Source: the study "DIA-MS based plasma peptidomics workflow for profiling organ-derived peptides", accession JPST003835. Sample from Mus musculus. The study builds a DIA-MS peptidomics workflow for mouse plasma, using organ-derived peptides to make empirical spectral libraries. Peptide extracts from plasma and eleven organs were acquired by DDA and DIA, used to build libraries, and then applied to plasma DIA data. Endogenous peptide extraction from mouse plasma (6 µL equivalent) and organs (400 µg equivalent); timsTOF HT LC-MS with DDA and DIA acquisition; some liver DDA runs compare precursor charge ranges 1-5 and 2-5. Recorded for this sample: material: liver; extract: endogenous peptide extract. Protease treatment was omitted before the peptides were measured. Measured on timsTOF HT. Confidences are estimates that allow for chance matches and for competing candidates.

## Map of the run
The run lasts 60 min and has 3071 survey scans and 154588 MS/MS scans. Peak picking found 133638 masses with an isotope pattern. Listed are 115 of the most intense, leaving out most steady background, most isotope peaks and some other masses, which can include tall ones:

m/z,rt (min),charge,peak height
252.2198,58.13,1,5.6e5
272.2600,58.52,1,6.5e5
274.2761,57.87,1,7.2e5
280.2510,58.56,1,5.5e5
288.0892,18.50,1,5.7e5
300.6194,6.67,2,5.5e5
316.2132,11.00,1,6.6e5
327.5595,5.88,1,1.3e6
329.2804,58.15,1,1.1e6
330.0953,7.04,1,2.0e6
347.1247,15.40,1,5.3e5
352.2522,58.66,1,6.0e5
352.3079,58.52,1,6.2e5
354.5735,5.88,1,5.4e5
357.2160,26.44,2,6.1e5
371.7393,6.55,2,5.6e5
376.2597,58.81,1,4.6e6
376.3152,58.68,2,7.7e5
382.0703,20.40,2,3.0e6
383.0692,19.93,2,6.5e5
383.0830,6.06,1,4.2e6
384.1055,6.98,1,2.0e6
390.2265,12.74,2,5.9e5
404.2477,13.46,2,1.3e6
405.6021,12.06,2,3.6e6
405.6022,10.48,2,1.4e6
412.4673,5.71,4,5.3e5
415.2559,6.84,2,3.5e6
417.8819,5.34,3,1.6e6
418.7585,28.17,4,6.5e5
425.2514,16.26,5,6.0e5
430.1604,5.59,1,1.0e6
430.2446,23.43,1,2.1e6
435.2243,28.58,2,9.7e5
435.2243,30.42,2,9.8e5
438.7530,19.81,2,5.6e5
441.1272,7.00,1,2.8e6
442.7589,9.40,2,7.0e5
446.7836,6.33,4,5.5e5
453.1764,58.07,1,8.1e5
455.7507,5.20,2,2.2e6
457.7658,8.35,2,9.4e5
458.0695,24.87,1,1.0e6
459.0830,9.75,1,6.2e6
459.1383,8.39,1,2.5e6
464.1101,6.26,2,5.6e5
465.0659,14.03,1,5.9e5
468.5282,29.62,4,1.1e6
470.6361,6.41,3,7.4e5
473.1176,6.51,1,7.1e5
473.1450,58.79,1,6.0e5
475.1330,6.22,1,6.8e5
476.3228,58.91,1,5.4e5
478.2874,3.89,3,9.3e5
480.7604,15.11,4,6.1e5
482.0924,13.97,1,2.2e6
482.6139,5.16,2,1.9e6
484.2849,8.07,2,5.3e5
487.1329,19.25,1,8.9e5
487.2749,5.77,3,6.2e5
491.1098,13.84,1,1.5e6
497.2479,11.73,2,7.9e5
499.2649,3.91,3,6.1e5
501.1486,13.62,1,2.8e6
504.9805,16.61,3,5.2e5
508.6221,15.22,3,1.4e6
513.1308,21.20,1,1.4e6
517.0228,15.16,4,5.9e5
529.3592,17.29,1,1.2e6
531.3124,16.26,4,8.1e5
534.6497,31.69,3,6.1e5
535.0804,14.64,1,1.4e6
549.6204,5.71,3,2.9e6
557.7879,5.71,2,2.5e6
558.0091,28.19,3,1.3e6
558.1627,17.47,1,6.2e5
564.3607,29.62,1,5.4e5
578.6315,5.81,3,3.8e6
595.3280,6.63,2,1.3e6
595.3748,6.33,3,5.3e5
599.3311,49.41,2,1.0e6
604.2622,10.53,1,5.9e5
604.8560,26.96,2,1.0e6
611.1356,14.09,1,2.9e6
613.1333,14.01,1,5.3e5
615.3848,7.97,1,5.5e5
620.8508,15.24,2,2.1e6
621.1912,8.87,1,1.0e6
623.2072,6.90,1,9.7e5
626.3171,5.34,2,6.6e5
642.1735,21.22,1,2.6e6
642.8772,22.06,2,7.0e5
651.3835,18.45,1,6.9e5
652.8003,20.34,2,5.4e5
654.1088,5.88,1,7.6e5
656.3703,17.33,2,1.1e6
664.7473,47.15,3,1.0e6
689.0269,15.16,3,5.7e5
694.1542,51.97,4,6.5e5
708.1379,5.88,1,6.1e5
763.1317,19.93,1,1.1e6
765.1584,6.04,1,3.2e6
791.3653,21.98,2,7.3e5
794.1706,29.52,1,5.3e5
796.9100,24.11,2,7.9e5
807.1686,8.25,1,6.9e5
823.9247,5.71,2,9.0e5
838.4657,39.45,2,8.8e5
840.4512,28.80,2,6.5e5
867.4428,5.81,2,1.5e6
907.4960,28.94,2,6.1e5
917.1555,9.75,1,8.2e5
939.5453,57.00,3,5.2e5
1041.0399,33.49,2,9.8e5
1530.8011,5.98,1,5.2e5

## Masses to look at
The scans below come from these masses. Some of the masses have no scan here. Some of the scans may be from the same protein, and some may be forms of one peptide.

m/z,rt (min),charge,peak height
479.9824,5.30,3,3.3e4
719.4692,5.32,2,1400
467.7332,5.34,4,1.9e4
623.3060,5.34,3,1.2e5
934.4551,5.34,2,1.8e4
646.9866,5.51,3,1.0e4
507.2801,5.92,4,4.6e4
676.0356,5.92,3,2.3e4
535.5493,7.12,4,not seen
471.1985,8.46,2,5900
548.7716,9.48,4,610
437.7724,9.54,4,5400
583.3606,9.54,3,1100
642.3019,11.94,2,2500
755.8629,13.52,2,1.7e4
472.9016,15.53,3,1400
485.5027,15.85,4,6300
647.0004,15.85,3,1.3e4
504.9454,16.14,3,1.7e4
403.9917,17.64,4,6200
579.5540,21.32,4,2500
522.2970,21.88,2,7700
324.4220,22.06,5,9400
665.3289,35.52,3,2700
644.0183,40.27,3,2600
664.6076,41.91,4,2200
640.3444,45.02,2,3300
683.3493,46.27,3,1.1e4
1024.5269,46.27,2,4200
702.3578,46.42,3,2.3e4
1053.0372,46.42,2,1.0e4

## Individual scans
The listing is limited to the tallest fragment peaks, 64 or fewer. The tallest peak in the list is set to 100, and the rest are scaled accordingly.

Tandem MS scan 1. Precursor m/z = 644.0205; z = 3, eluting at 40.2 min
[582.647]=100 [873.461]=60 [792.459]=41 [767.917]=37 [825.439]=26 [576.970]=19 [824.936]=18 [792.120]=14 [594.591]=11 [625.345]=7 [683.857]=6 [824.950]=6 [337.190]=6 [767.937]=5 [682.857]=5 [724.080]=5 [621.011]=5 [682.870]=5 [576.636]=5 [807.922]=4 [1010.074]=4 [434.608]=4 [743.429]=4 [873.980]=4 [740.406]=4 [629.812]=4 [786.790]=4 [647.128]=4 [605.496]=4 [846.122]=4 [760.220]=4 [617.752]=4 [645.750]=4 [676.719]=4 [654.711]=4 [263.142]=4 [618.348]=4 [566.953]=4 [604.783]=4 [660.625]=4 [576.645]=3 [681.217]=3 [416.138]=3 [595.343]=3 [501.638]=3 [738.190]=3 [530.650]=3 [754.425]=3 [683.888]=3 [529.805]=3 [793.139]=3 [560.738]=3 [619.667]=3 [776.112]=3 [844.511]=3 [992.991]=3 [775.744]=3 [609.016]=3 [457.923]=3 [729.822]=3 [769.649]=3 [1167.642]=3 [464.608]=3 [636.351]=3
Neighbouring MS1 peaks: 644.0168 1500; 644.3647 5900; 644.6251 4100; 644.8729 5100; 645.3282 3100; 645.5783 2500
Annotated peaks: 625.345 y10²⁺; 682.857 y11²⁺; 767.917 y13²⁺; 824.936 y14²⁺; 873.461 y15²⁺; 582.647 y15³⁺; 825.439 y14²⁺ M+1
Ranked matches: {"ALPNGLDVTFEVTELRR": "90%"}

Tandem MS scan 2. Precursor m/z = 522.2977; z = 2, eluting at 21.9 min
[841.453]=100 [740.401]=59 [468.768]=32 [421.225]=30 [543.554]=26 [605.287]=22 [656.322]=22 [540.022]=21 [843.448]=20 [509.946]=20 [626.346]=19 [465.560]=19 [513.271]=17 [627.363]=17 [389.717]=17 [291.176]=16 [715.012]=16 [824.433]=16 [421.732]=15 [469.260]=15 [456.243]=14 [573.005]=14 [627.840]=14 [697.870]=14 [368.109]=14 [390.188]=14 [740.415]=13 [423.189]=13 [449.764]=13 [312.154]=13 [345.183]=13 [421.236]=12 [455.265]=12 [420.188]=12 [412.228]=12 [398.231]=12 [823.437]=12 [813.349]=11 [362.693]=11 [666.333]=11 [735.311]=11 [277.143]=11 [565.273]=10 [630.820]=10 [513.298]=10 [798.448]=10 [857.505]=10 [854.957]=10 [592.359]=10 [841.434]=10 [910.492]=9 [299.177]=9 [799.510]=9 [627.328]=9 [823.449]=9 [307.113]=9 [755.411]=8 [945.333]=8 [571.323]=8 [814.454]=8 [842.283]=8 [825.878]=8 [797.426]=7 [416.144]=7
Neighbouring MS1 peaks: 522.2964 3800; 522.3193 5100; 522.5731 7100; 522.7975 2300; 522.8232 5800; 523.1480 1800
Annotated peaks: 857.505 y8; 513.271 b5; 626.346 b6; 740.401 b7; 841.453 b8; 421.225 b8²⁺; 823.437 b8-H2O; 824.433 b8-NH3; 412.228 b8-H2O²⁺; 468.768 b9-H2O²⁺; 469.260 b9-NH3²⁺; 513.298 precursor-H2O²⁺
Ranked matches: {"GERVALNTLA": "90%"}

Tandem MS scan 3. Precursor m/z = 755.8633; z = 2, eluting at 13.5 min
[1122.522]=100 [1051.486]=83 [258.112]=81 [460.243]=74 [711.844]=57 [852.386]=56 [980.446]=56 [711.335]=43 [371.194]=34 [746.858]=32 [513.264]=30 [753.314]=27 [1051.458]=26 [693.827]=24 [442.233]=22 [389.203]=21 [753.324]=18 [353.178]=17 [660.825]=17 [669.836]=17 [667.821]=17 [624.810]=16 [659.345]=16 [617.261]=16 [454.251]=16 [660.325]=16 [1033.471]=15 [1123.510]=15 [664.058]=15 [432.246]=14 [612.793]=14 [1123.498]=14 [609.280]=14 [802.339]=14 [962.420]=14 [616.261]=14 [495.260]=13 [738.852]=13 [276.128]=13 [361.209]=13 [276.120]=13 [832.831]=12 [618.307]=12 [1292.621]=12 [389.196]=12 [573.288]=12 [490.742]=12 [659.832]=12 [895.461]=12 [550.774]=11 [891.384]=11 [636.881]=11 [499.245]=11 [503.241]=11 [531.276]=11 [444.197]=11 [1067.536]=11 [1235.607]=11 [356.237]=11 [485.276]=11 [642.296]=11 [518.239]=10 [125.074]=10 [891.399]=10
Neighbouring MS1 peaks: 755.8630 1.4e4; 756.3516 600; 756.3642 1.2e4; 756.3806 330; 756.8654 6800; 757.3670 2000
Annotated peaks: 616.261 y6; 753.314 y7; 852.386 y8; 980.446 y9; 1051.486 y10; 1122.522 y11; 1235.607 y12; 618.307 y12²⁺; 276.120 b3; 389.203 b4; 460.243 b5; 531.276 b6; 659.345 b7; 895.461 b9; 1292.621 b13; 711.335 b14²⁺; 962.420 y9-H2O; 1033.471 y10-H2O; 659.832 y13-H2O²⁺; 660.325 y13-NH3²⁺; 258.112 b3-H2O; 371.194 b4-H2O; 442.233 b5-H2O; 513.264 b6-H2O; 361.209 a4; 432.246 a5; 746.858 precursor-H2O²⁺; 660.825 y13-NH3²⁺ M+1
Ranked matches: {"SSTIAAQVHDGPQEA": "99%"}

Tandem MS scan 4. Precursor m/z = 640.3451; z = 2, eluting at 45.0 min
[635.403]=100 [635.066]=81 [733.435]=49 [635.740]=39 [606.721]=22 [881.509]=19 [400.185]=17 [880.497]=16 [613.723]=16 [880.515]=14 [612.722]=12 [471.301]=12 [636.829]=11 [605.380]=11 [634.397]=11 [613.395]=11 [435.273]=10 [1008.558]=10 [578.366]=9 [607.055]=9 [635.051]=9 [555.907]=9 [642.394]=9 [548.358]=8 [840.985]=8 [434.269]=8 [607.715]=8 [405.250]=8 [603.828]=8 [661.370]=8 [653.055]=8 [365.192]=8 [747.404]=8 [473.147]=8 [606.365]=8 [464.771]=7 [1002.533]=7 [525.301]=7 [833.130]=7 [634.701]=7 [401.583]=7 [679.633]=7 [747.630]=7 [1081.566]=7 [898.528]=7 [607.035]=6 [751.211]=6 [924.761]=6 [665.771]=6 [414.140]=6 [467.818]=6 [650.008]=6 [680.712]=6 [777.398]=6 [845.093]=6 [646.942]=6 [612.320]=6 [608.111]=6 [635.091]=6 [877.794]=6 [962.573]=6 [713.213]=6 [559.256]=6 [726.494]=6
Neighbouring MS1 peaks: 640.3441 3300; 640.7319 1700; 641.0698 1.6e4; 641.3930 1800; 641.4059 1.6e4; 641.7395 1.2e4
Annotated peaks: 435.273 y3; 548.358 y4; 605.380 y5; 733.435 y7; 1008.558 y9; 400.185 b4
Ranked matches: {"DGVQFGAGIRFL": "99%"}

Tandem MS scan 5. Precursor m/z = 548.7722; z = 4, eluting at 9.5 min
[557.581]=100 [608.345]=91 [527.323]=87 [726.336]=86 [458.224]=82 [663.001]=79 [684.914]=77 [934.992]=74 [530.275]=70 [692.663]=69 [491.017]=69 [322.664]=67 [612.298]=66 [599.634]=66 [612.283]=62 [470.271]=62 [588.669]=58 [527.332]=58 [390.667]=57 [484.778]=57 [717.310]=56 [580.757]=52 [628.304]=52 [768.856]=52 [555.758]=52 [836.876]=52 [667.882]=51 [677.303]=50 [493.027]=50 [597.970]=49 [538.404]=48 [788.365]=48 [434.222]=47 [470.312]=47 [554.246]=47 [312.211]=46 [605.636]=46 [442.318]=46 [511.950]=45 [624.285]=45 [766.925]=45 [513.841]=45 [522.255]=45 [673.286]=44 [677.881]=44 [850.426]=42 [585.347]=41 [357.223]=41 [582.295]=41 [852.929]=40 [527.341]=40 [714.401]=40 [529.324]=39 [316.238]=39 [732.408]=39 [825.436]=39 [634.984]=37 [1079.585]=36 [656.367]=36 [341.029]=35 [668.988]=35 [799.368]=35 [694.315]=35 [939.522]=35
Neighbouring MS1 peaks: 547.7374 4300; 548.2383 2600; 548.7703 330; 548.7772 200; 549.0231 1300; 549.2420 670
Annotated peaks: 612.283 y12²⁺; 768.856 y15²⁺; 357.223 b3; 470.312 b4; 527.332 b5; 656.367 b6; 788.365 b15²⁺; 634.984 b18³⁺
Ranked matches: {"RLSIGEGQQHHMGGSKQAGDV": "90%"}

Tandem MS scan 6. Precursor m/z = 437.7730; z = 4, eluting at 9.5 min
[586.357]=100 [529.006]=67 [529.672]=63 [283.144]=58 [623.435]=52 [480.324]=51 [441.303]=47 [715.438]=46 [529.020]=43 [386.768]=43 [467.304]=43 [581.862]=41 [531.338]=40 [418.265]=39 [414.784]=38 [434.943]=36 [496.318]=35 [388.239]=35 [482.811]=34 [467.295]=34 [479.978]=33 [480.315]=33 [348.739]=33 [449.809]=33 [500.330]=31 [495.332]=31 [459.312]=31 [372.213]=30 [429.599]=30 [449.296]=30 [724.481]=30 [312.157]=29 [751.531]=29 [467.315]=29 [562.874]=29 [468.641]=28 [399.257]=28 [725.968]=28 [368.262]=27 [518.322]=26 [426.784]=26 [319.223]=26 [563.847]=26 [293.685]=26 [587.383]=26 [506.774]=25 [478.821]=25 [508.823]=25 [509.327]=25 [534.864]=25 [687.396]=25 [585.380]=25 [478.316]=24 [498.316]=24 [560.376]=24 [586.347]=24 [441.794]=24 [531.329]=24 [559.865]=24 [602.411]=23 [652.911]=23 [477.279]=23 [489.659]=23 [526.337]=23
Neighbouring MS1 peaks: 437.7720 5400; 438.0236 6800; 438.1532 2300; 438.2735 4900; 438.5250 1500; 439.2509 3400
Annotated peaks: 418.265 y4; 586.357 y6; 293.685 y6²⁺; 687.396 y7; 479.978 y13³⁺; 529.006 y14³⁺; 467.295 b7²⁺; 531.338 b8²⁺; 581.862 b9²⁺; 388.239 b9³⁺; 715.438 b12²⁺; 283.144 a2; 480.315 y13³⁺ M+1
Ranked matches: {"YFKLRPKKTPAVKAT": "99%"}

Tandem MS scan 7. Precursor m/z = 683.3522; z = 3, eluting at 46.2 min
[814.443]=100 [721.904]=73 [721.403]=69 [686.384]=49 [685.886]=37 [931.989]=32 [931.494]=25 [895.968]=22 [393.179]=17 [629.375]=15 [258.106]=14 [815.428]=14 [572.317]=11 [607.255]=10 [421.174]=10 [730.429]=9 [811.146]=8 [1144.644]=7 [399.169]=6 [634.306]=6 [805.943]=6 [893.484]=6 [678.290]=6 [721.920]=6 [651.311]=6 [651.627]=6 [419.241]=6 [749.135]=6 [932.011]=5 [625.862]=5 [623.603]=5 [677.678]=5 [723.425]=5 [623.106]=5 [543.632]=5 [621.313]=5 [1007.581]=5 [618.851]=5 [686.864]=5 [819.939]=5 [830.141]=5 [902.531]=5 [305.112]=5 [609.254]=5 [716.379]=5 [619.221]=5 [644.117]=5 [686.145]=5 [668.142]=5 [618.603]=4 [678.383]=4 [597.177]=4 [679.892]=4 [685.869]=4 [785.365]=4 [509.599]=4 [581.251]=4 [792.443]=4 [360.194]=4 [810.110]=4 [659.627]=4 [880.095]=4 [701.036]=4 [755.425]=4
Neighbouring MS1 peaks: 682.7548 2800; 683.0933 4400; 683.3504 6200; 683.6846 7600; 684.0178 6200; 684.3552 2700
Annotated peaks: 419.241 y3; 629.375 y5; 730.429 y6; 893.484 y7; 572.317 y9²⁺; 685.886 y12²⁺; 721.403 y13²⁺; 814.443 y14²⁺; 895.968 y15²⁺; 931.494 y16²⁺; 258.106 b3; 421.174 b4; 607.255 b5; 678.290 b6; 805.943 y14-NH3²⁺; 393.179 a4; 677.678 precursor-NH3³⁺; 686.384 y12²⁺ M+1; 721.904 y13²⁺ M+1; 931.989 y16²⁺ M+1
Ranked matches: {"GEAYWAGGLHLYTPLPFR": "99%"}

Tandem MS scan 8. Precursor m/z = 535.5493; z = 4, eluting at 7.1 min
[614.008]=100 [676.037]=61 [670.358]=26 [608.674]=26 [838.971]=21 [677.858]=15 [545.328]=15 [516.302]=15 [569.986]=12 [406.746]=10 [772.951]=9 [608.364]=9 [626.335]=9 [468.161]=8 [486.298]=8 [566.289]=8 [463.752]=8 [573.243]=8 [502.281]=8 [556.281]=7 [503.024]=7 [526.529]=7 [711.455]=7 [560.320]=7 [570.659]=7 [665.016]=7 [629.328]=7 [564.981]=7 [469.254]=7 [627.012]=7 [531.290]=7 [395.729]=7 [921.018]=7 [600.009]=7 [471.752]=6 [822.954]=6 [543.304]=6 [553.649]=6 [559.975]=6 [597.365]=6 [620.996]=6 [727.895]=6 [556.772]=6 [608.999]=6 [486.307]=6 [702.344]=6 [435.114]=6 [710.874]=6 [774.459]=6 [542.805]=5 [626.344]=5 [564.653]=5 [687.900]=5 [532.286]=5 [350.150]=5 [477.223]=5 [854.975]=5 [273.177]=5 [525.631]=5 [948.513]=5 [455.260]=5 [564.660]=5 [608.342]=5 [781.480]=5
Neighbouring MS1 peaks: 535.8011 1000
Annotated peaks: 486.307 y4; 711.455 y6; 687.900 y11²⁺; 838.971 y14²⁺; 614.008 y15³⁺; 676.037 y16³⁺; 627.012 b15³⁺; 597.365 y5-NH3; 455.260 y8-H2O²⁺; 516.302 b8-H2O²⁺; 531.290 precursor-NH3⁴⁺
Ranked matches: {"LWYSSKRKYDTPKPKKN": "99%"}

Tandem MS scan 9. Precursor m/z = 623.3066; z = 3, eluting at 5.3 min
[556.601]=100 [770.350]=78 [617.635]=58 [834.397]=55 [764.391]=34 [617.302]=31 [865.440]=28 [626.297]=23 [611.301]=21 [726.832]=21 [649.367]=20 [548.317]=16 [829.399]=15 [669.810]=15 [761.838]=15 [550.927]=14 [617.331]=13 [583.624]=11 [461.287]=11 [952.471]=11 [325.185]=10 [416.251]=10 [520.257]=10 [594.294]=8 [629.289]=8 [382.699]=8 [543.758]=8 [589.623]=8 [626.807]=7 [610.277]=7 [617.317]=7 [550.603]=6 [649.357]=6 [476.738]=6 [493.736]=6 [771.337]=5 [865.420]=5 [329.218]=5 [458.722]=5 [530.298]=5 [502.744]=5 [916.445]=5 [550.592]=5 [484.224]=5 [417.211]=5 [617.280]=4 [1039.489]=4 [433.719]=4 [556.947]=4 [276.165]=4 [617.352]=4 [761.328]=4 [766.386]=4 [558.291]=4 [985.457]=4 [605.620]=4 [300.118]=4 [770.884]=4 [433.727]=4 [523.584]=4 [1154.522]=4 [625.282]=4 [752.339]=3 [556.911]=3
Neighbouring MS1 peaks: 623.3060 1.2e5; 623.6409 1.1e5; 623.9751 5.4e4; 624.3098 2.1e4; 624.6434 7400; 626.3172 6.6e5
Annotated peaks: 276.165 y2; 461.287 y4; 548.317 y5; 649.367 y6; 325.185 y6²⁺; 764.391 y7; 382.699 y7²⁺; 865.440 y8; 952.471 y9; 476.738 y9²⁺; 1039.489 y10; 520.257 y10²⁺; 1154.522 y11; 626.297 y12²⁺; 669.810 y13²⁺; 726.832 y14²⁺; 770.350 y15²⁺; 834.397 y16²⁺; 556.601 y16³⁺; 594.294 y17³⁺; 329.218 b3; 416.251 b4; 530.298 b5; 617.331 b6; 829.399 b8; 916.445 b9; 458.722 b9²⁺; 610.277 b12²⁺; 617.280 y12-H2O²⁺; 761.838 y15-NH3²⁺; 985.457 b10-H2O; 543.758 b11-H2O²⁺; 617.302 precursor-H2O³⁺; 617.635 precursor-NH3³⁺; 300.118 internal SPD; 417.211 internal KSNS
Ranked matches: {"SIKSNSPDSSTDTSGKRT": "99%"}

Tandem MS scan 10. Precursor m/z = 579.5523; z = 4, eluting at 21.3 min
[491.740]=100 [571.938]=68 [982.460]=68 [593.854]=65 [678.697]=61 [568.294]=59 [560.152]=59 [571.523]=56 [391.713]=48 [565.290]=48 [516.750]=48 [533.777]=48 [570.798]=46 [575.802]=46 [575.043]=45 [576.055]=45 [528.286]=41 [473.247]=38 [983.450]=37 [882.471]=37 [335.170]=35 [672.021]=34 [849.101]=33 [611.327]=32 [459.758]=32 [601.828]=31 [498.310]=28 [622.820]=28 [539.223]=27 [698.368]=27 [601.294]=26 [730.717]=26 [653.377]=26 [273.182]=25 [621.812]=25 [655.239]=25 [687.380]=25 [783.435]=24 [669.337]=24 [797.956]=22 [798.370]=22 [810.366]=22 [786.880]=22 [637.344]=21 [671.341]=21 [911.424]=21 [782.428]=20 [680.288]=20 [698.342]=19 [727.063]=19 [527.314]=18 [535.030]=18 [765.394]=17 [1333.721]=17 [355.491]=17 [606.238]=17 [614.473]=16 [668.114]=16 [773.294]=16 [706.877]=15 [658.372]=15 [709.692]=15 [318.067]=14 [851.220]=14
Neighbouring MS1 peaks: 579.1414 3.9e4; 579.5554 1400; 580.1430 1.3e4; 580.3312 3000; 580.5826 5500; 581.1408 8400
Annotated peaks: 669.337 y5; 335.170 y5²⁺; 798.370 y6; 982.460 y8; 491.740 y8²⁺; 621.812 y10²⁺; 782.428 b6; 391.713 b6²⁺; 473.247 b7²⁺; 1333.721 b10; 539.223 y4-NH3; 637.344 b5-NH3; 765.394 b6-NH3; 528.286 b8-H2O²⁺; 601.828 b9-H2O²⁺; 658.372 b10-H2O²⁺; 575.043 precursor-H2O⁴⁺
Ranked matches: {"QIRQQQYKFLPSELRDEH": "90%"}

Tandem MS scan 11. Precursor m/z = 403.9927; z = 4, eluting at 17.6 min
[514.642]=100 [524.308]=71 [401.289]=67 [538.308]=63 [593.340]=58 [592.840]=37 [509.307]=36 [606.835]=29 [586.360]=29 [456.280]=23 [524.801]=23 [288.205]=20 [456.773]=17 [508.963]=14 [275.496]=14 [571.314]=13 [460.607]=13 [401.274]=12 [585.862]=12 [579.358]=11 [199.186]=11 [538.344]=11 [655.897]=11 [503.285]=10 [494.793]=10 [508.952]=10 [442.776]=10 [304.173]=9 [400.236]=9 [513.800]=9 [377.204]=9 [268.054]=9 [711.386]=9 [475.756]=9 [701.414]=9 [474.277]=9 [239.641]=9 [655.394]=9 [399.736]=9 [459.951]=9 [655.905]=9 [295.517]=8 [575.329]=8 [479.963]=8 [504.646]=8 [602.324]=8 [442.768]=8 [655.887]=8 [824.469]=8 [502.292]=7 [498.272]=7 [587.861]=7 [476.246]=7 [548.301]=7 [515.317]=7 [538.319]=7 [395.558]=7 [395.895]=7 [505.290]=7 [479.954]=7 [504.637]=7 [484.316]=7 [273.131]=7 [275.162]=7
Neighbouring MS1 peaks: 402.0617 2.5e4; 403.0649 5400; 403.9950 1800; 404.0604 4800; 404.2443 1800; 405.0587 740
Annotated peaks: 288.205 y2; 401.289 y3; 538.344 y4; 701.414 y5; 585.862 y9²⁺; 514.642 y12³⁺; 400.236 b7²⁺; 456.773 b8²⁺; 538.308 b9²⁺; 606.835 b10²⁺; 655.394 y10-NH3²⁺; 399.736 precursor-NH3⁴⁺; 538.319 precursor³⁺; 655.897 y10-NH3²⁺ M+1
Ranked matches: {"ASQRSIRIYHLLR": "99%"}

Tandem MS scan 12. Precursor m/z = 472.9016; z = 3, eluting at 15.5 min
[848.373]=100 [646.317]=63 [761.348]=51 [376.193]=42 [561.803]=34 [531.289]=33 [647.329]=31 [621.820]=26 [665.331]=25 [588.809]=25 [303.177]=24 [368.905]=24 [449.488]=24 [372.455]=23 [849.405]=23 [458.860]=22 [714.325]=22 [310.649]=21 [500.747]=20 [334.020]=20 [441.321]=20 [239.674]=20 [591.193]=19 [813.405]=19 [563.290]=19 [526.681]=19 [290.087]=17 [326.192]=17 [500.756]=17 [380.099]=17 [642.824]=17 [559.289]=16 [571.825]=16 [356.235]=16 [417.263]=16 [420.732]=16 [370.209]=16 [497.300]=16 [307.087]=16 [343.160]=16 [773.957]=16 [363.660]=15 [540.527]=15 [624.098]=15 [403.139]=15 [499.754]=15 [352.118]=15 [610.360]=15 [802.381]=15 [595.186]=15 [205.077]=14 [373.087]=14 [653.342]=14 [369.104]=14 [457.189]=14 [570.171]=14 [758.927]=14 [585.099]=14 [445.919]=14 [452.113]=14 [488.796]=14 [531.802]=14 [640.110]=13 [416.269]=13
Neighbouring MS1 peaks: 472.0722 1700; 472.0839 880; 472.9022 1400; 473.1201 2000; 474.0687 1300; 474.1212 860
Annotated peaks: 376.193 y3; 621.820 y11²⁺; 665.331 y12²⁺; 714.325 b7; 813.405 b8; 642.824 b12²⁺
Ranked matches: {"SSLSHAMVIDSRN": "90%"}

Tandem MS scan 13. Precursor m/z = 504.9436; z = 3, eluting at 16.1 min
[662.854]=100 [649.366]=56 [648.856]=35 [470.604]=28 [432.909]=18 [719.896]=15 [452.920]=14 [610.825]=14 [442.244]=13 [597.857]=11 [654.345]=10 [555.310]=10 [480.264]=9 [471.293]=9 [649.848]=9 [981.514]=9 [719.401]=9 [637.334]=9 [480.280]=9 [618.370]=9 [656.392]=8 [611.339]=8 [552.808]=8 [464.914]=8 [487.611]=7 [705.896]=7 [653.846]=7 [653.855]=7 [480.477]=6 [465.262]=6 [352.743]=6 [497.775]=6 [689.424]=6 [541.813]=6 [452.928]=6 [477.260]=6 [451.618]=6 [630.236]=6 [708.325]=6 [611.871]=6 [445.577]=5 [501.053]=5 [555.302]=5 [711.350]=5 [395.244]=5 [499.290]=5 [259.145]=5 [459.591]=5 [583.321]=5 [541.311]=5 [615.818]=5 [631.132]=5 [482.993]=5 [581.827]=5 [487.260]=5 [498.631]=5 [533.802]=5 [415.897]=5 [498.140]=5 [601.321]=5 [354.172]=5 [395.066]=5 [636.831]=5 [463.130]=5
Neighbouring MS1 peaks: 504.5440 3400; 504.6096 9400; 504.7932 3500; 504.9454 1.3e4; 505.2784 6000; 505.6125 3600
Annotated peaks: 649.366 y11²⁺; 354.172 b6²⁺; 552.808 b9²⁺; 662.854 b11²⁺; 719.401 b12²⁺; 487.260 b8-H2O²⁺; 653.846 b11-H2O²⁺; 654.345 b11-NH3²⁺; 719.896 b12²⁺ M+1
Ranked matches: {"SQKFTDKRIGYLG": "90%"}

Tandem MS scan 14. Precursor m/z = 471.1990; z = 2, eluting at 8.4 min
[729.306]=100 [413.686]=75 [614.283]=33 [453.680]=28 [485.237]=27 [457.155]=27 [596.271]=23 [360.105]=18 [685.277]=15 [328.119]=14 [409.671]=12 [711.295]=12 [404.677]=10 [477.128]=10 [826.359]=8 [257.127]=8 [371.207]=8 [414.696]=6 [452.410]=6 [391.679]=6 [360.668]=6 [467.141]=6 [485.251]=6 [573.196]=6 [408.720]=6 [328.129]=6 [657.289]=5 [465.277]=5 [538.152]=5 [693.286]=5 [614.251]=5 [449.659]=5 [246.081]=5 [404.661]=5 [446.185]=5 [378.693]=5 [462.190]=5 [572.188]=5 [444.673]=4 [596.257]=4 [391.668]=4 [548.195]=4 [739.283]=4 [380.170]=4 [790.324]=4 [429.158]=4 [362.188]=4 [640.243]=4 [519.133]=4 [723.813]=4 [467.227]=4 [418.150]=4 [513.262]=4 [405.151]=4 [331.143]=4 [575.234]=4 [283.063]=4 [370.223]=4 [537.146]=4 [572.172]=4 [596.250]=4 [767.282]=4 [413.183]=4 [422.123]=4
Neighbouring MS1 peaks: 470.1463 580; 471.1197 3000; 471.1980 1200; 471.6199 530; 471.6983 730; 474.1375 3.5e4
Annotated peaks: 257.127 y2; 485.237 y4; 614.283 y5; 729.306 y6; 826.359 y7; 413.686 y7²⁺; 328.119 b3; 457.155 b4; 572.188 b5; 685.277 b6; 467.227 y4-H2O; 596.271 y5-H2O; 711.295 y6-H2O; 404.677 y7-H2O²⁺; 462.190 precursor-H2O²⁺; 360.105 internal DED
Ranked matches: {"DPDEDLTH": "99%"}

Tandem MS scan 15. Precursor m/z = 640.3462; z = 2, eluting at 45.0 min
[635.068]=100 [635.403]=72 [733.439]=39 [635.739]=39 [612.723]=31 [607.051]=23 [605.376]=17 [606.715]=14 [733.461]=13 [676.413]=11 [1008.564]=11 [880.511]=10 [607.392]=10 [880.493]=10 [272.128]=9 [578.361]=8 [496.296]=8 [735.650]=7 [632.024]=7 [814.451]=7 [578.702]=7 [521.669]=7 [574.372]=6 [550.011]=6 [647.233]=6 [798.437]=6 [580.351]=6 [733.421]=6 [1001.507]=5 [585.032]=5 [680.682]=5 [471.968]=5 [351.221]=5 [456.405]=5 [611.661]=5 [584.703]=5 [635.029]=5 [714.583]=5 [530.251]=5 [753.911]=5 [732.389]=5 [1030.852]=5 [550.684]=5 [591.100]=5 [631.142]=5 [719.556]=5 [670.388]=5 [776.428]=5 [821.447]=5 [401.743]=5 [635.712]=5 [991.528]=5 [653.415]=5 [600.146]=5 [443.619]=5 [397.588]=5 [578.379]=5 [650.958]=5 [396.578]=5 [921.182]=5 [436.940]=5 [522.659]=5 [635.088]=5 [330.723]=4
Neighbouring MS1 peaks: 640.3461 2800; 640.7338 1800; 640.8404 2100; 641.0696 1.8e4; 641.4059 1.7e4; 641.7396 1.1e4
Same precursor as scan 4 and at about the same time. The peaks in common include that scan's y5, y7 and y9.
Annotated peaks: 605.376 y5; 676.413 y6; 733.439 y7; 880.511 y8; 1008.564 y9; 272.128 b3; 1001.507 b10; 991.528 y9-NH3
Ranked matches: {"DGVQFGAGIRFL": "99%"}

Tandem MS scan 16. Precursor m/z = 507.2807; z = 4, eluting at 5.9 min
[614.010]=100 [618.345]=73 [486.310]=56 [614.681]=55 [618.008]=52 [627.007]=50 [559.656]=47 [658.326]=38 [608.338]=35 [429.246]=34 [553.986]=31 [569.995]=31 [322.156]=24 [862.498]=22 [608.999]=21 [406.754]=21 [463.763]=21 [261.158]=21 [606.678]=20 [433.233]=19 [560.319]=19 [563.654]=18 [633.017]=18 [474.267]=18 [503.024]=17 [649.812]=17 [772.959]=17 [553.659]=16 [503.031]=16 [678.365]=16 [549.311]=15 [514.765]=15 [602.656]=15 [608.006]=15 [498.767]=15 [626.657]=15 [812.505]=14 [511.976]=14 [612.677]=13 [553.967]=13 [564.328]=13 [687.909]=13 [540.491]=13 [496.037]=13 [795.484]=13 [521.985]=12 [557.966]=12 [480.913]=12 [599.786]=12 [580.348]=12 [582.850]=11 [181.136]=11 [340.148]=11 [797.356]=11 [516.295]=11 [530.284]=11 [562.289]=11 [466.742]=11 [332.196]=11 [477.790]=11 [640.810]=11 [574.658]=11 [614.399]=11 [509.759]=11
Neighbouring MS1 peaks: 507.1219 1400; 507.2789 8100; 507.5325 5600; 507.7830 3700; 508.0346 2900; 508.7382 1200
Against scan 8, the neutral mass is about 113.07 Da lighter. Recurring here: that scan's y4, y11²⁺ and y15³⁺.
Annotated peaks: 261.158 y2; 486.310 y4; 614.399 y5; 812.505 y7; 406.754 y7²⁺; 687.909 y11²⁺; 559.656 y14³⁺; 614.010 y15³⁺; 658.326 b10²⁺; 795.484 y7-NH3; 649.812 b10-NH3²⁺; 322.156 a2; 503.024 precursor-NH3⁴⁺
Ranked matches: {"WYSSKRKYDTPKPKKN": "99%"}

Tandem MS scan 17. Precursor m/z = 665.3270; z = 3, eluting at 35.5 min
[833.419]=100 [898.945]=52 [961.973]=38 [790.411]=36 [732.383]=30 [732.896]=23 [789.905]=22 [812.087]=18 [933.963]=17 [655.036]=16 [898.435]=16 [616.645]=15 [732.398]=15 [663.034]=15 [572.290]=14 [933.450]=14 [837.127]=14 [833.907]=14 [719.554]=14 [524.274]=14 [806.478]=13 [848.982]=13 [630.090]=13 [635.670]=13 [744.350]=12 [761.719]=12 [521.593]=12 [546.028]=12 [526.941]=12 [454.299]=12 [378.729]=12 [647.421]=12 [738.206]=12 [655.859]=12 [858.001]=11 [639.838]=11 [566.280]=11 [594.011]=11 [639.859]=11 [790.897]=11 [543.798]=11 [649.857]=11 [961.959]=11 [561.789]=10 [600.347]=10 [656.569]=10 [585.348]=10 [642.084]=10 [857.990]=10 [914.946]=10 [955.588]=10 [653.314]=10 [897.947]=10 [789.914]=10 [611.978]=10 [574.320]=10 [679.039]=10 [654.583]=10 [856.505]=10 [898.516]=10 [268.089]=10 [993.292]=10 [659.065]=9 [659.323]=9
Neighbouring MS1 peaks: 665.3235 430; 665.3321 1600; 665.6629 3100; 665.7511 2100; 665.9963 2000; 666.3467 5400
Annotated peaks: 585.348 y4; 856.505 y7; 639.838 y10²⁺; 732.383 y12²⁺; 789.905 y13²⁺; 897.947 y15²⁺; 933.450 y16²⁺; 961.973 y17²⁺; 833.419 b16²⁺; 914.946 b17²⁺; 659.323 precursor-H2O³⁺; 790.411 y13²⁺ M+1
Ranked matches: {"AGAESDGQFQFTGIKKYF": "99%"}

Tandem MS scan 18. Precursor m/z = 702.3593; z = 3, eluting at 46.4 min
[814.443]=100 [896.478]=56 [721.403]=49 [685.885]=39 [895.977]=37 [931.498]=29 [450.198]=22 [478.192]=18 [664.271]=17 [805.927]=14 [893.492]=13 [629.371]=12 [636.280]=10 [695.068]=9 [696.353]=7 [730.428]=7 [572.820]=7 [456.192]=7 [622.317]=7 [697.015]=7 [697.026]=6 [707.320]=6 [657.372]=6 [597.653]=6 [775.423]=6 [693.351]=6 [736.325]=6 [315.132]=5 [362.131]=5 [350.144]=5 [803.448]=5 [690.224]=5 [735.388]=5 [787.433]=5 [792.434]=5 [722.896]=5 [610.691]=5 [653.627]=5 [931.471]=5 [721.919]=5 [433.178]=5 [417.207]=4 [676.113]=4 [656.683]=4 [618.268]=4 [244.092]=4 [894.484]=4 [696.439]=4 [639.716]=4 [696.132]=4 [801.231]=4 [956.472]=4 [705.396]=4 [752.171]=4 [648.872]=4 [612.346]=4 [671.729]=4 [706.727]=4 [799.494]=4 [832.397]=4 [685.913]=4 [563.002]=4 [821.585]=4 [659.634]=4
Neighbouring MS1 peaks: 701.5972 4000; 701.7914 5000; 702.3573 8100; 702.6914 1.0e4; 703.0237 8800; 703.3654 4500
Against scan 7, this peptide measures about 57.02 Da heavier. Recurring here: scan 7's y5, y6, y7, y12²⁺, y13²⁺, y14²⁺, y15²⁺ and y16²⁺. Moved by the same mass: that scan's b3 to 315.132 (b4 here), b4 to 478.192 (b5 here), b5 to 664.271 (b6 here).
Annotated peaks: 629.371 y5; 730.428 y6; 893.492 y7; 657.372 y11²⁺; 685.885 y12²⁺; 721.403 y13²⁺; 814.443 y14²⁺; 895.977 y15²⁺; 931.498 y16²⁺; 244.092 b3; 315.132 b4; 478.192 b5; 664.271 b6; 612.346 y5-NH3; 805.927 y14-NH3²⁺; 450.198 a5; 636.280 a6; 696.353 precursor-H2O³⁺; 896.478 y15²⁺ M+1
Ranked matches: {"GGEAYWAGGLHLYTPLPFR": "99%"}

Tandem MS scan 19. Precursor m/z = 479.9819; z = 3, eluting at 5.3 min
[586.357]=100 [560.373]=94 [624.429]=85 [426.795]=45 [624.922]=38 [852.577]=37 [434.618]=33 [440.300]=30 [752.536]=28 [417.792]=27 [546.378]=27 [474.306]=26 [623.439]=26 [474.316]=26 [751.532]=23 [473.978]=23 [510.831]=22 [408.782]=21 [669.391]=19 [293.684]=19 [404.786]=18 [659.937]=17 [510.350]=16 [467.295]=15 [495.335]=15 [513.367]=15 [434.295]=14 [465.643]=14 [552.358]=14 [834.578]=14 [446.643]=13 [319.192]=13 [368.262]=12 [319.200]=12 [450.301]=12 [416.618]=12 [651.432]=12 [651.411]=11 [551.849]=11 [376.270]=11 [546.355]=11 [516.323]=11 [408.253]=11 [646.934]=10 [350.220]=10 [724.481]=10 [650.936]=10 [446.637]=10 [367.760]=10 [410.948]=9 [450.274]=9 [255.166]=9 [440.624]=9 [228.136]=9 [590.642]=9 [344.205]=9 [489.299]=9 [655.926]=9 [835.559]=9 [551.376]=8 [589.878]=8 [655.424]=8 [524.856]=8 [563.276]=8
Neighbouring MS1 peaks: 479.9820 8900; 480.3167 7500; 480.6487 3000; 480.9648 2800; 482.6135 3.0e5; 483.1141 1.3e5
Compared with scan 6, the neutral mass is about 310.14 Da lighter. Recurring here: scan 6's y6 and y6²⁺. Moved by the same mass, divided by the ion's charge: that scan's b8²⁺ to 376.270 (b6²⁺ here), b9²⁺ to 426.795 (b7²⁺ here), b12²⁺ to 560.373 (b10²⁺ here).
Annotated peaks: 319.200 y3; 489.299 y5; 586.357 y6; 293.684 y6²⁺; 344.205 y7²⁺; 408.253 y8²⁺; 655.424 y12²⁺; 495.335 b4; 623.439 b5; 751.532 b6; 376.270 b6²⁺; 852.577 b7; 426.795 b7²⁺; 510.831 b9²⁺; 560.373 b10²⁺; 624.429 b11²⁺; 659.937 b12²⁺; 669.391 y7-H2O; 589.878 y11-H2O²⁺; 367.760 b6-NH3²⁺; 834.578 b7-H2O; 835.559 b7-NH3; 417.792 b7-H2O²⁺; 551.376 b10-H2O²⁺; 551.849 b10-NH3²⁺; 650.936 b12-H2O²⁺; 651.432 b12-NH3²⁺; 473.978 precursor-H2O³⁺; 474.306 precursor-NH3³⁺; 510.350 internal RPKK; 474.316 precursor-H2O³⁺ M+1; 655.926 y12²⁺ M+1
Ranked matches: {"KLRPKKTPAVKAT": "99%"}

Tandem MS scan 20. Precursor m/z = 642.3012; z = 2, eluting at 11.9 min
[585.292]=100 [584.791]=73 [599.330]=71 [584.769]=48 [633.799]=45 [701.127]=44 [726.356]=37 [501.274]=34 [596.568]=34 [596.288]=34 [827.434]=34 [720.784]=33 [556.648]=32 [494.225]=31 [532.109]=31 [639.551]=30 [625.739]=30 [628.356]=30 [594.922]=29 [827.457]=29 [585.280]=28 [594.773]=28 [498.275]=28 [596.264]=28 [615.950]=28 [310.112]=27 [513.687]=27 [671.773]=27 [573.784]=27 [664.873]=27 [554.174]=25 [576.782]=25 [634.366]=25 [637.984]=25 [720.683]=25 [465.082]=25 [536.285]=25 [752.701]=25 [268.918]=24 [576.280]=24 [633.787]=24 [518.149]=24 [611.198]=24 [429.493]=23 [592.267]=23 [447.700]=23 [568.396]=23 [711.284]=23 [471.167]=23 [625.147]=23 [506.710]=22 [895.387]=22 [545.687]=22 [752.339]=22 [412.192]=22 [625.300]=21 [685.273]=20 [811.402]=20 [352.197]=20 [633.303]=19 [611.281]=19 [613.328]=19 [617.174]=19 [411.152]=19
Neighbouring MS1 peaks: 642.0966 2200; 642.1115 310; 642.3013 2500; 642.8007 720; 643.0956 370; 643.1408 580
Compared with scan 14, the neutral mass is about 342.20 Da heavier. Shared peaks include scan 14's b6. Shifted by that mass, divided by the ion's charge: scan 14's y2 to 599.330 (y5 here), y4 to 827.434 (y7 here), y7²⁺ to 584.791 (y10²⁺ here).
Annotated peaks: 498.275 y4; 599.330 y5; 827.434 y7; 584.791 y10²⁺; 685.273 b6; 576.280 y10-NH3²⁺; 554.174 b5-H2O; 633.303 precursor-H2O²⁺; 633.787 precursor-NH3²⁺; 576.782 y10-NH3²⁺ M+1; 585.292 y10²⁺ M+1
Ranked matches: {"DPDEDLTHVSR": "90%"}

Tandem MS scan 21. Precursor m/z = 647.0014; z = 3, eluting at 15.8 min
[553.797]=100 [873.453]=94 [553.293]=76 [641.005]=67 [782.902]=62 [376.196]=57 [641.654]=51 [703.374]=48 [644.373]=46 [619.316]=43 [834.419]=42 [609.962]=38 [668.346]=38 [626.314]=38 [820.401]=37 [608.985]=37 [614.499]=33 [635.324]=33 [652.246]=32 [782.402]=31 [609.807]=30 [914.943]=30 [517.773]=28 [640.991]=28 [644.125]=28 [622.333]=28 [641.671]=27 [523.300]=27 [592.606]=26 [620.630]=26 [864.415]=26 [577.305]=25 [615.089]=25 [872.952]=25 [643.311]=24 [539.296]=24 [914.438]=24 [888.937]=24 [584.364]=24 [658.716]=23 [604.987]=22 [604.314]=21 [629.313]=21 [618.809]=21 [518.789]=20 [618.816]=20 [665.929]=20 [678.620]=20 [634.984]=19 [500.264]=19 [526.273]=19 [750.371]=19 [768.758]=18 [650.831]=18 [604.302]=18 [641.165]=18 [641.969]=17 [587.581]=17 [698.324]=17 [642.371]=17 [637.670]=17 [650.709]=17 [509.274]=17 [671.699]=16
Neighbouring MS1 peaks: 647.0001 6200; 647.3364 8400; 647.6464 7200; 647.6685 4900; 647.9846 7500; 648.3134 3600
Annotated peaks: 376.196 y3; 604.302 y5; 703.374 y6; 834.419 y7; 872.952 y16²⁺; 523.300 b5; 517.773 b10²⁺; 553.293 b11²⁺; 618.809 b12²⁺; 668.346 b13²⁺; 782.402 b15²⁺; 609.807 b12-H2O²⁺; 640.991 precursor-H2O³⁺; 553.797 b11²⁺ M+1
Ranked matches: {"GHSLKSSLSHAMVIDSRN": "90%"}

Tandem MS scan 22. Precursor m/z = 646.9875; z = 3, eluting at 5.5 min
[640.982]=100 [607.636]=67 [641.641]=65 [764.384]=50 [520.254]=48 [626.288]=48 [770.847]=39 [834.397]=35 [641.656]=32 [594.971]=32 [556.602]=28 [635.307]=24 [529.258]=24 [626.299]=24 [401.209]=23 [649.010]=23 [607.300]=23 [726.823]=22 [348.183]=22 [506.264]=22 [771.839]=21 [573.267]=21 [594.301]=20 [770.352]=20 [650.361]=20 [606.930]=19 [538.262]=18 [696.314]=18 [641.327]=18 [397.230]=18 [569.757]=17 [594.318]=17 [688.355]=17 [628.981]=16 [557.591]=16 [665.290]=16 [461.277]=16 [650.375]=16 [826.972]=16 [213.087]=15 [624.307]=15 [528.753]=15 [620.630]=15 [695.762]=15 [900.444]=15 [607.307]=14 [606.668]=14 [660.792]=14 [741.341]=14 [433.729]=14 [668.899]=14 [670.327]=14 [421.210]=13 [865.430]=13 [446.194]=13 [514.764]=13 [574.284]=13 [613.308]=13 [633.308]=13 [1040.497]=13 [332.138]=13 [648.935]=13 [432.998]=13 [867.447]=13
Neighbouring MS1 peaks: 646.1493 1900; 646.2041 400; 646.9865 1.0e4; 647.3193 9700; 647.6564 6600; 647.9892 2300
Against scan 9, the neutral mass is about 71.04 Da heavier. Shared peaks include that scan's y4, y7, y8, y10²⁺, y12²⁺, y14²⁺, y15²⁺ and y16²⁺. Shifted by that mass: scan 9's b8 to 900.444 (b9 here).
Annotated peaks: 461.277 y4; 764.384 y7; 865.430 y8; 520.254 y10²⁺; 626.299 y12²⁺; 726.823 y14²⁺; 770.352 y15²⁺; 834.397 y16²⁺; 688.355 b7; 900.444 b9; 696.314 b14²⁺; 660.792 y13-H2O²⁺; 528.753 b11-H2O²⁺; 640.982 precursor-H2O³⁺
Ranked matches: {"ASIKSNSPDSSTDTSGKRT": "99%"}

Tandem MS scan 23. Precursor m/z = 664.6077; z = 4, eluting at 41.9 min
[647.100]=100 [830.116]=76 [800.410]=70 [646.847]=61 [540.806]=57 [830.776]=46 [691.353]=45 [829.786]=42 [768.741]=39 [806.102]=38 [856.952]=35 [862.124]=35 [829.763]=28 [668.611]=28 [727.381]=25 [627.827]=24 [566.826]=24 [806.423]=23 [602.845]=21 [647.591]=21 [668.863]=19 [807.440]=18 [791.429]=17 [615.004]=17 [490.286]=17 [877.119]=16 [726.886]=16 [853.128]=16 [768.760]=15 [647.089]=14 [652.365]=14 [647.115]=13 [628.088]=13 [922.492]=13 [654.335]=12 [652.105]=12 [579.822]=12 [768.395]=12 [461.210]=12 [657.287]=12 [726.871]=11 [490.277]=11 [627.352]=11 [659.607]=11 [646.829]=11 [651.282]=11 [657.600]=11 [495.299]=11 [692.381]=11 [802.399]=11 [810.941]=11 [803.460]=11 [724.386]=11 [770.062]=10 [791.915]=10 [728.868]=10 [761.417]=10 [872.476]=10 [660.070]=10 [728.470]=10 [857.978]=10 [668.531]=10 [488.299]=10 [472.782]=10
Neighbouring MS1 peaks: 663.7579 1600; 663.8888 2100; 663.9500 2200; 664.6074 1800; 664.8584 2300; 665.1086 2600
Annotated peaks: 490.286 y8²⁺; 540.806 y9²⁺; 691.353 y12²⁺; 726.871 y13²⁺; 800.410 y14²⁺; 856.952 y15²⁺; 768.395 y20³⁺; 806.102 y21³⁺; 829.786 y22³⁺; 862.124 y23³⁺; 646.847 y23⁴⁺; 830.776 b23³⁺; 647.100 y23⁴⁺ M+1; 830.116 y22³⁺ M+1
Ranked matches: {"APALDFSLKLFAEGDTPVPHARRF": "90%"}

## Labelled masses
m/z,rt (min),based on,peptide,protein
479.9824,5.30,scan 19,KLRPKKTPAVKAT,Atp5mk
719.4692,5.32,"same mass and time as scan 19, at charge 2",KLRPKKTPAVKAT,Atp5mk
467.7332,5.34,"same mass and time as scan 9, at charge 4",SIKSNSPDSSTDTSGKRT,Mtpap
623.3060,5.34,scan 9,SIKSNSPDSSTDTSGKRT,Mtpap
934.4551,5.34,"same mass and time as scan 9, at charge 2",SIKSNSPDSSTDTSGKRT,Mtpap
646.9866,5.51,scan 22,ASIKSNSPDSSTDTSGKRT,Mtpap
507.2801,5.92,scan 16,WYSSKRKYDTPKPKKN,Ssr2
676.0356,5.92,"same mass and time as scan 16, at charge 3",WYSSKRKYDTPKPKKN,Ssr2
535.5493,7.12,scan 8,LWYSSKRKYDTPKPKKN,Ssr2
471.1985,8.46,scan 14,DPDEDLTH,TCAIM
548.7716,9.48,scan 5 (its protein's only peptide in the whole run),RLSIGEGQQHHMGGSKQAGDV,Fgg (rests on one peptide)
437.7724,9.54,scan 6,YFKLRPKKTPAVKAT,Atp5mk
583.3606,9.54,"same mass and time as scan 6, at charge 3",YFKLRPKKTPAVKAT,Atp5mk
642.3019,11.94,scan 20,DPDEDLTHVSR,TCAIM
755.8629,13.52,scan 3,SSTIAAQVHDGPQEA,Pigr
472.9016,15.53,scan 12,SSLSHAMVIDSRN,Samm50
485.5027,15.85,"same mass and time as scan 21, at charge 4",GHSLKSSLSHAMVIDSRN,Samm50
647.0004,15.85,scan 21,GHSLKSSLSHAMVIDSRN,Samm50
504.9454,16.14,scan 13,SQKFTDKRIGYLG,Ap1g1
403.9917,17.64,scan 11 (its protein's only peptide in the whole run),ASQRSIRIYHLLR,Bop1 (rests on one peptide)
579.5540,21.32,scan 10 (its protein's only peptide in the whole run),QIRQQQYKFLPSELRDEH,Tln1 (rests on one peptide)
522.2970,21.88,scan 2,GERVALNTLA,Qprt
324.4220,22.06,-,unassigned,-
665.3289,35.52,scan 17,AGAESDGQFQFTGIKKYF,Atp5mk
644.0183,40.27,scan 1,ALPNGLDVTFEVTELRR,Samm50
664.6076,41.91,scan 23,APALDFSLKLFAEGDTPVPHARRF,Qprt
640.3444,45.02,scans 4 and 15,DGVQFGAGIRFL,Samm50
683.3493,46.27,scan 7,GEAYWAGGLHLYTPLPFR,Samm50
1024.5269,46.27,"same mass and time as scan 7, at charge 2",GEAYWAGGLHLYTPLPFR,Samm50
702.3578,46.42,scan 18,GGEAYWAGGLHLYTPLPFR,Samm50
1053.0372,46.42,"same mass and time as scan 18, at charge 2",GGEAYWAGGLHLYTPLPFR,Samm50

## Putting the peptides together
- Scans 1, 4, 7, 12, 15, 18 and 21: 6 peptides of Sorting and assembly machinery component 50 homolog (Samm50, Q8BGH2). These scans cover residues 111-127, 251-268, 363-381 and 458-469 of its 469 residues.
- Scans 2 and 23: 2 peptides of Nicotinate-nucleotide pyrophosphorylase [carboxylating] (Qprt, Q91X91). These scans cover residues 100-109 and 276-299 of its 299 residues.
- Scans 6, 17 and 19: 3 peptides of ATP synthase F(0) complex subunit k, mitochondrial (Atp5mk, Q78IK2). These scans cover residues 2-19 and 44-58 of its 58 residues.
- Scans 8 and 16: 2 peptides of Translocon-associated protein subunit beta (Ssr2, Q9CPW5). These scans cover residues 167-183 of its 183 residues.
- Scans 9 and 22: 2 peptides of Poly(A) RNA polymerase, mitochondrial (Mtpap, Q9D0D3). These scans cover residues 562-580 of its 585 residues.
- Scans 14 and 20: 2 peptides of T-cell activation inhibitor, mitochondrial (TCAIM, Q66JZ4). These scans cover residues 176-186 of its 499 residues.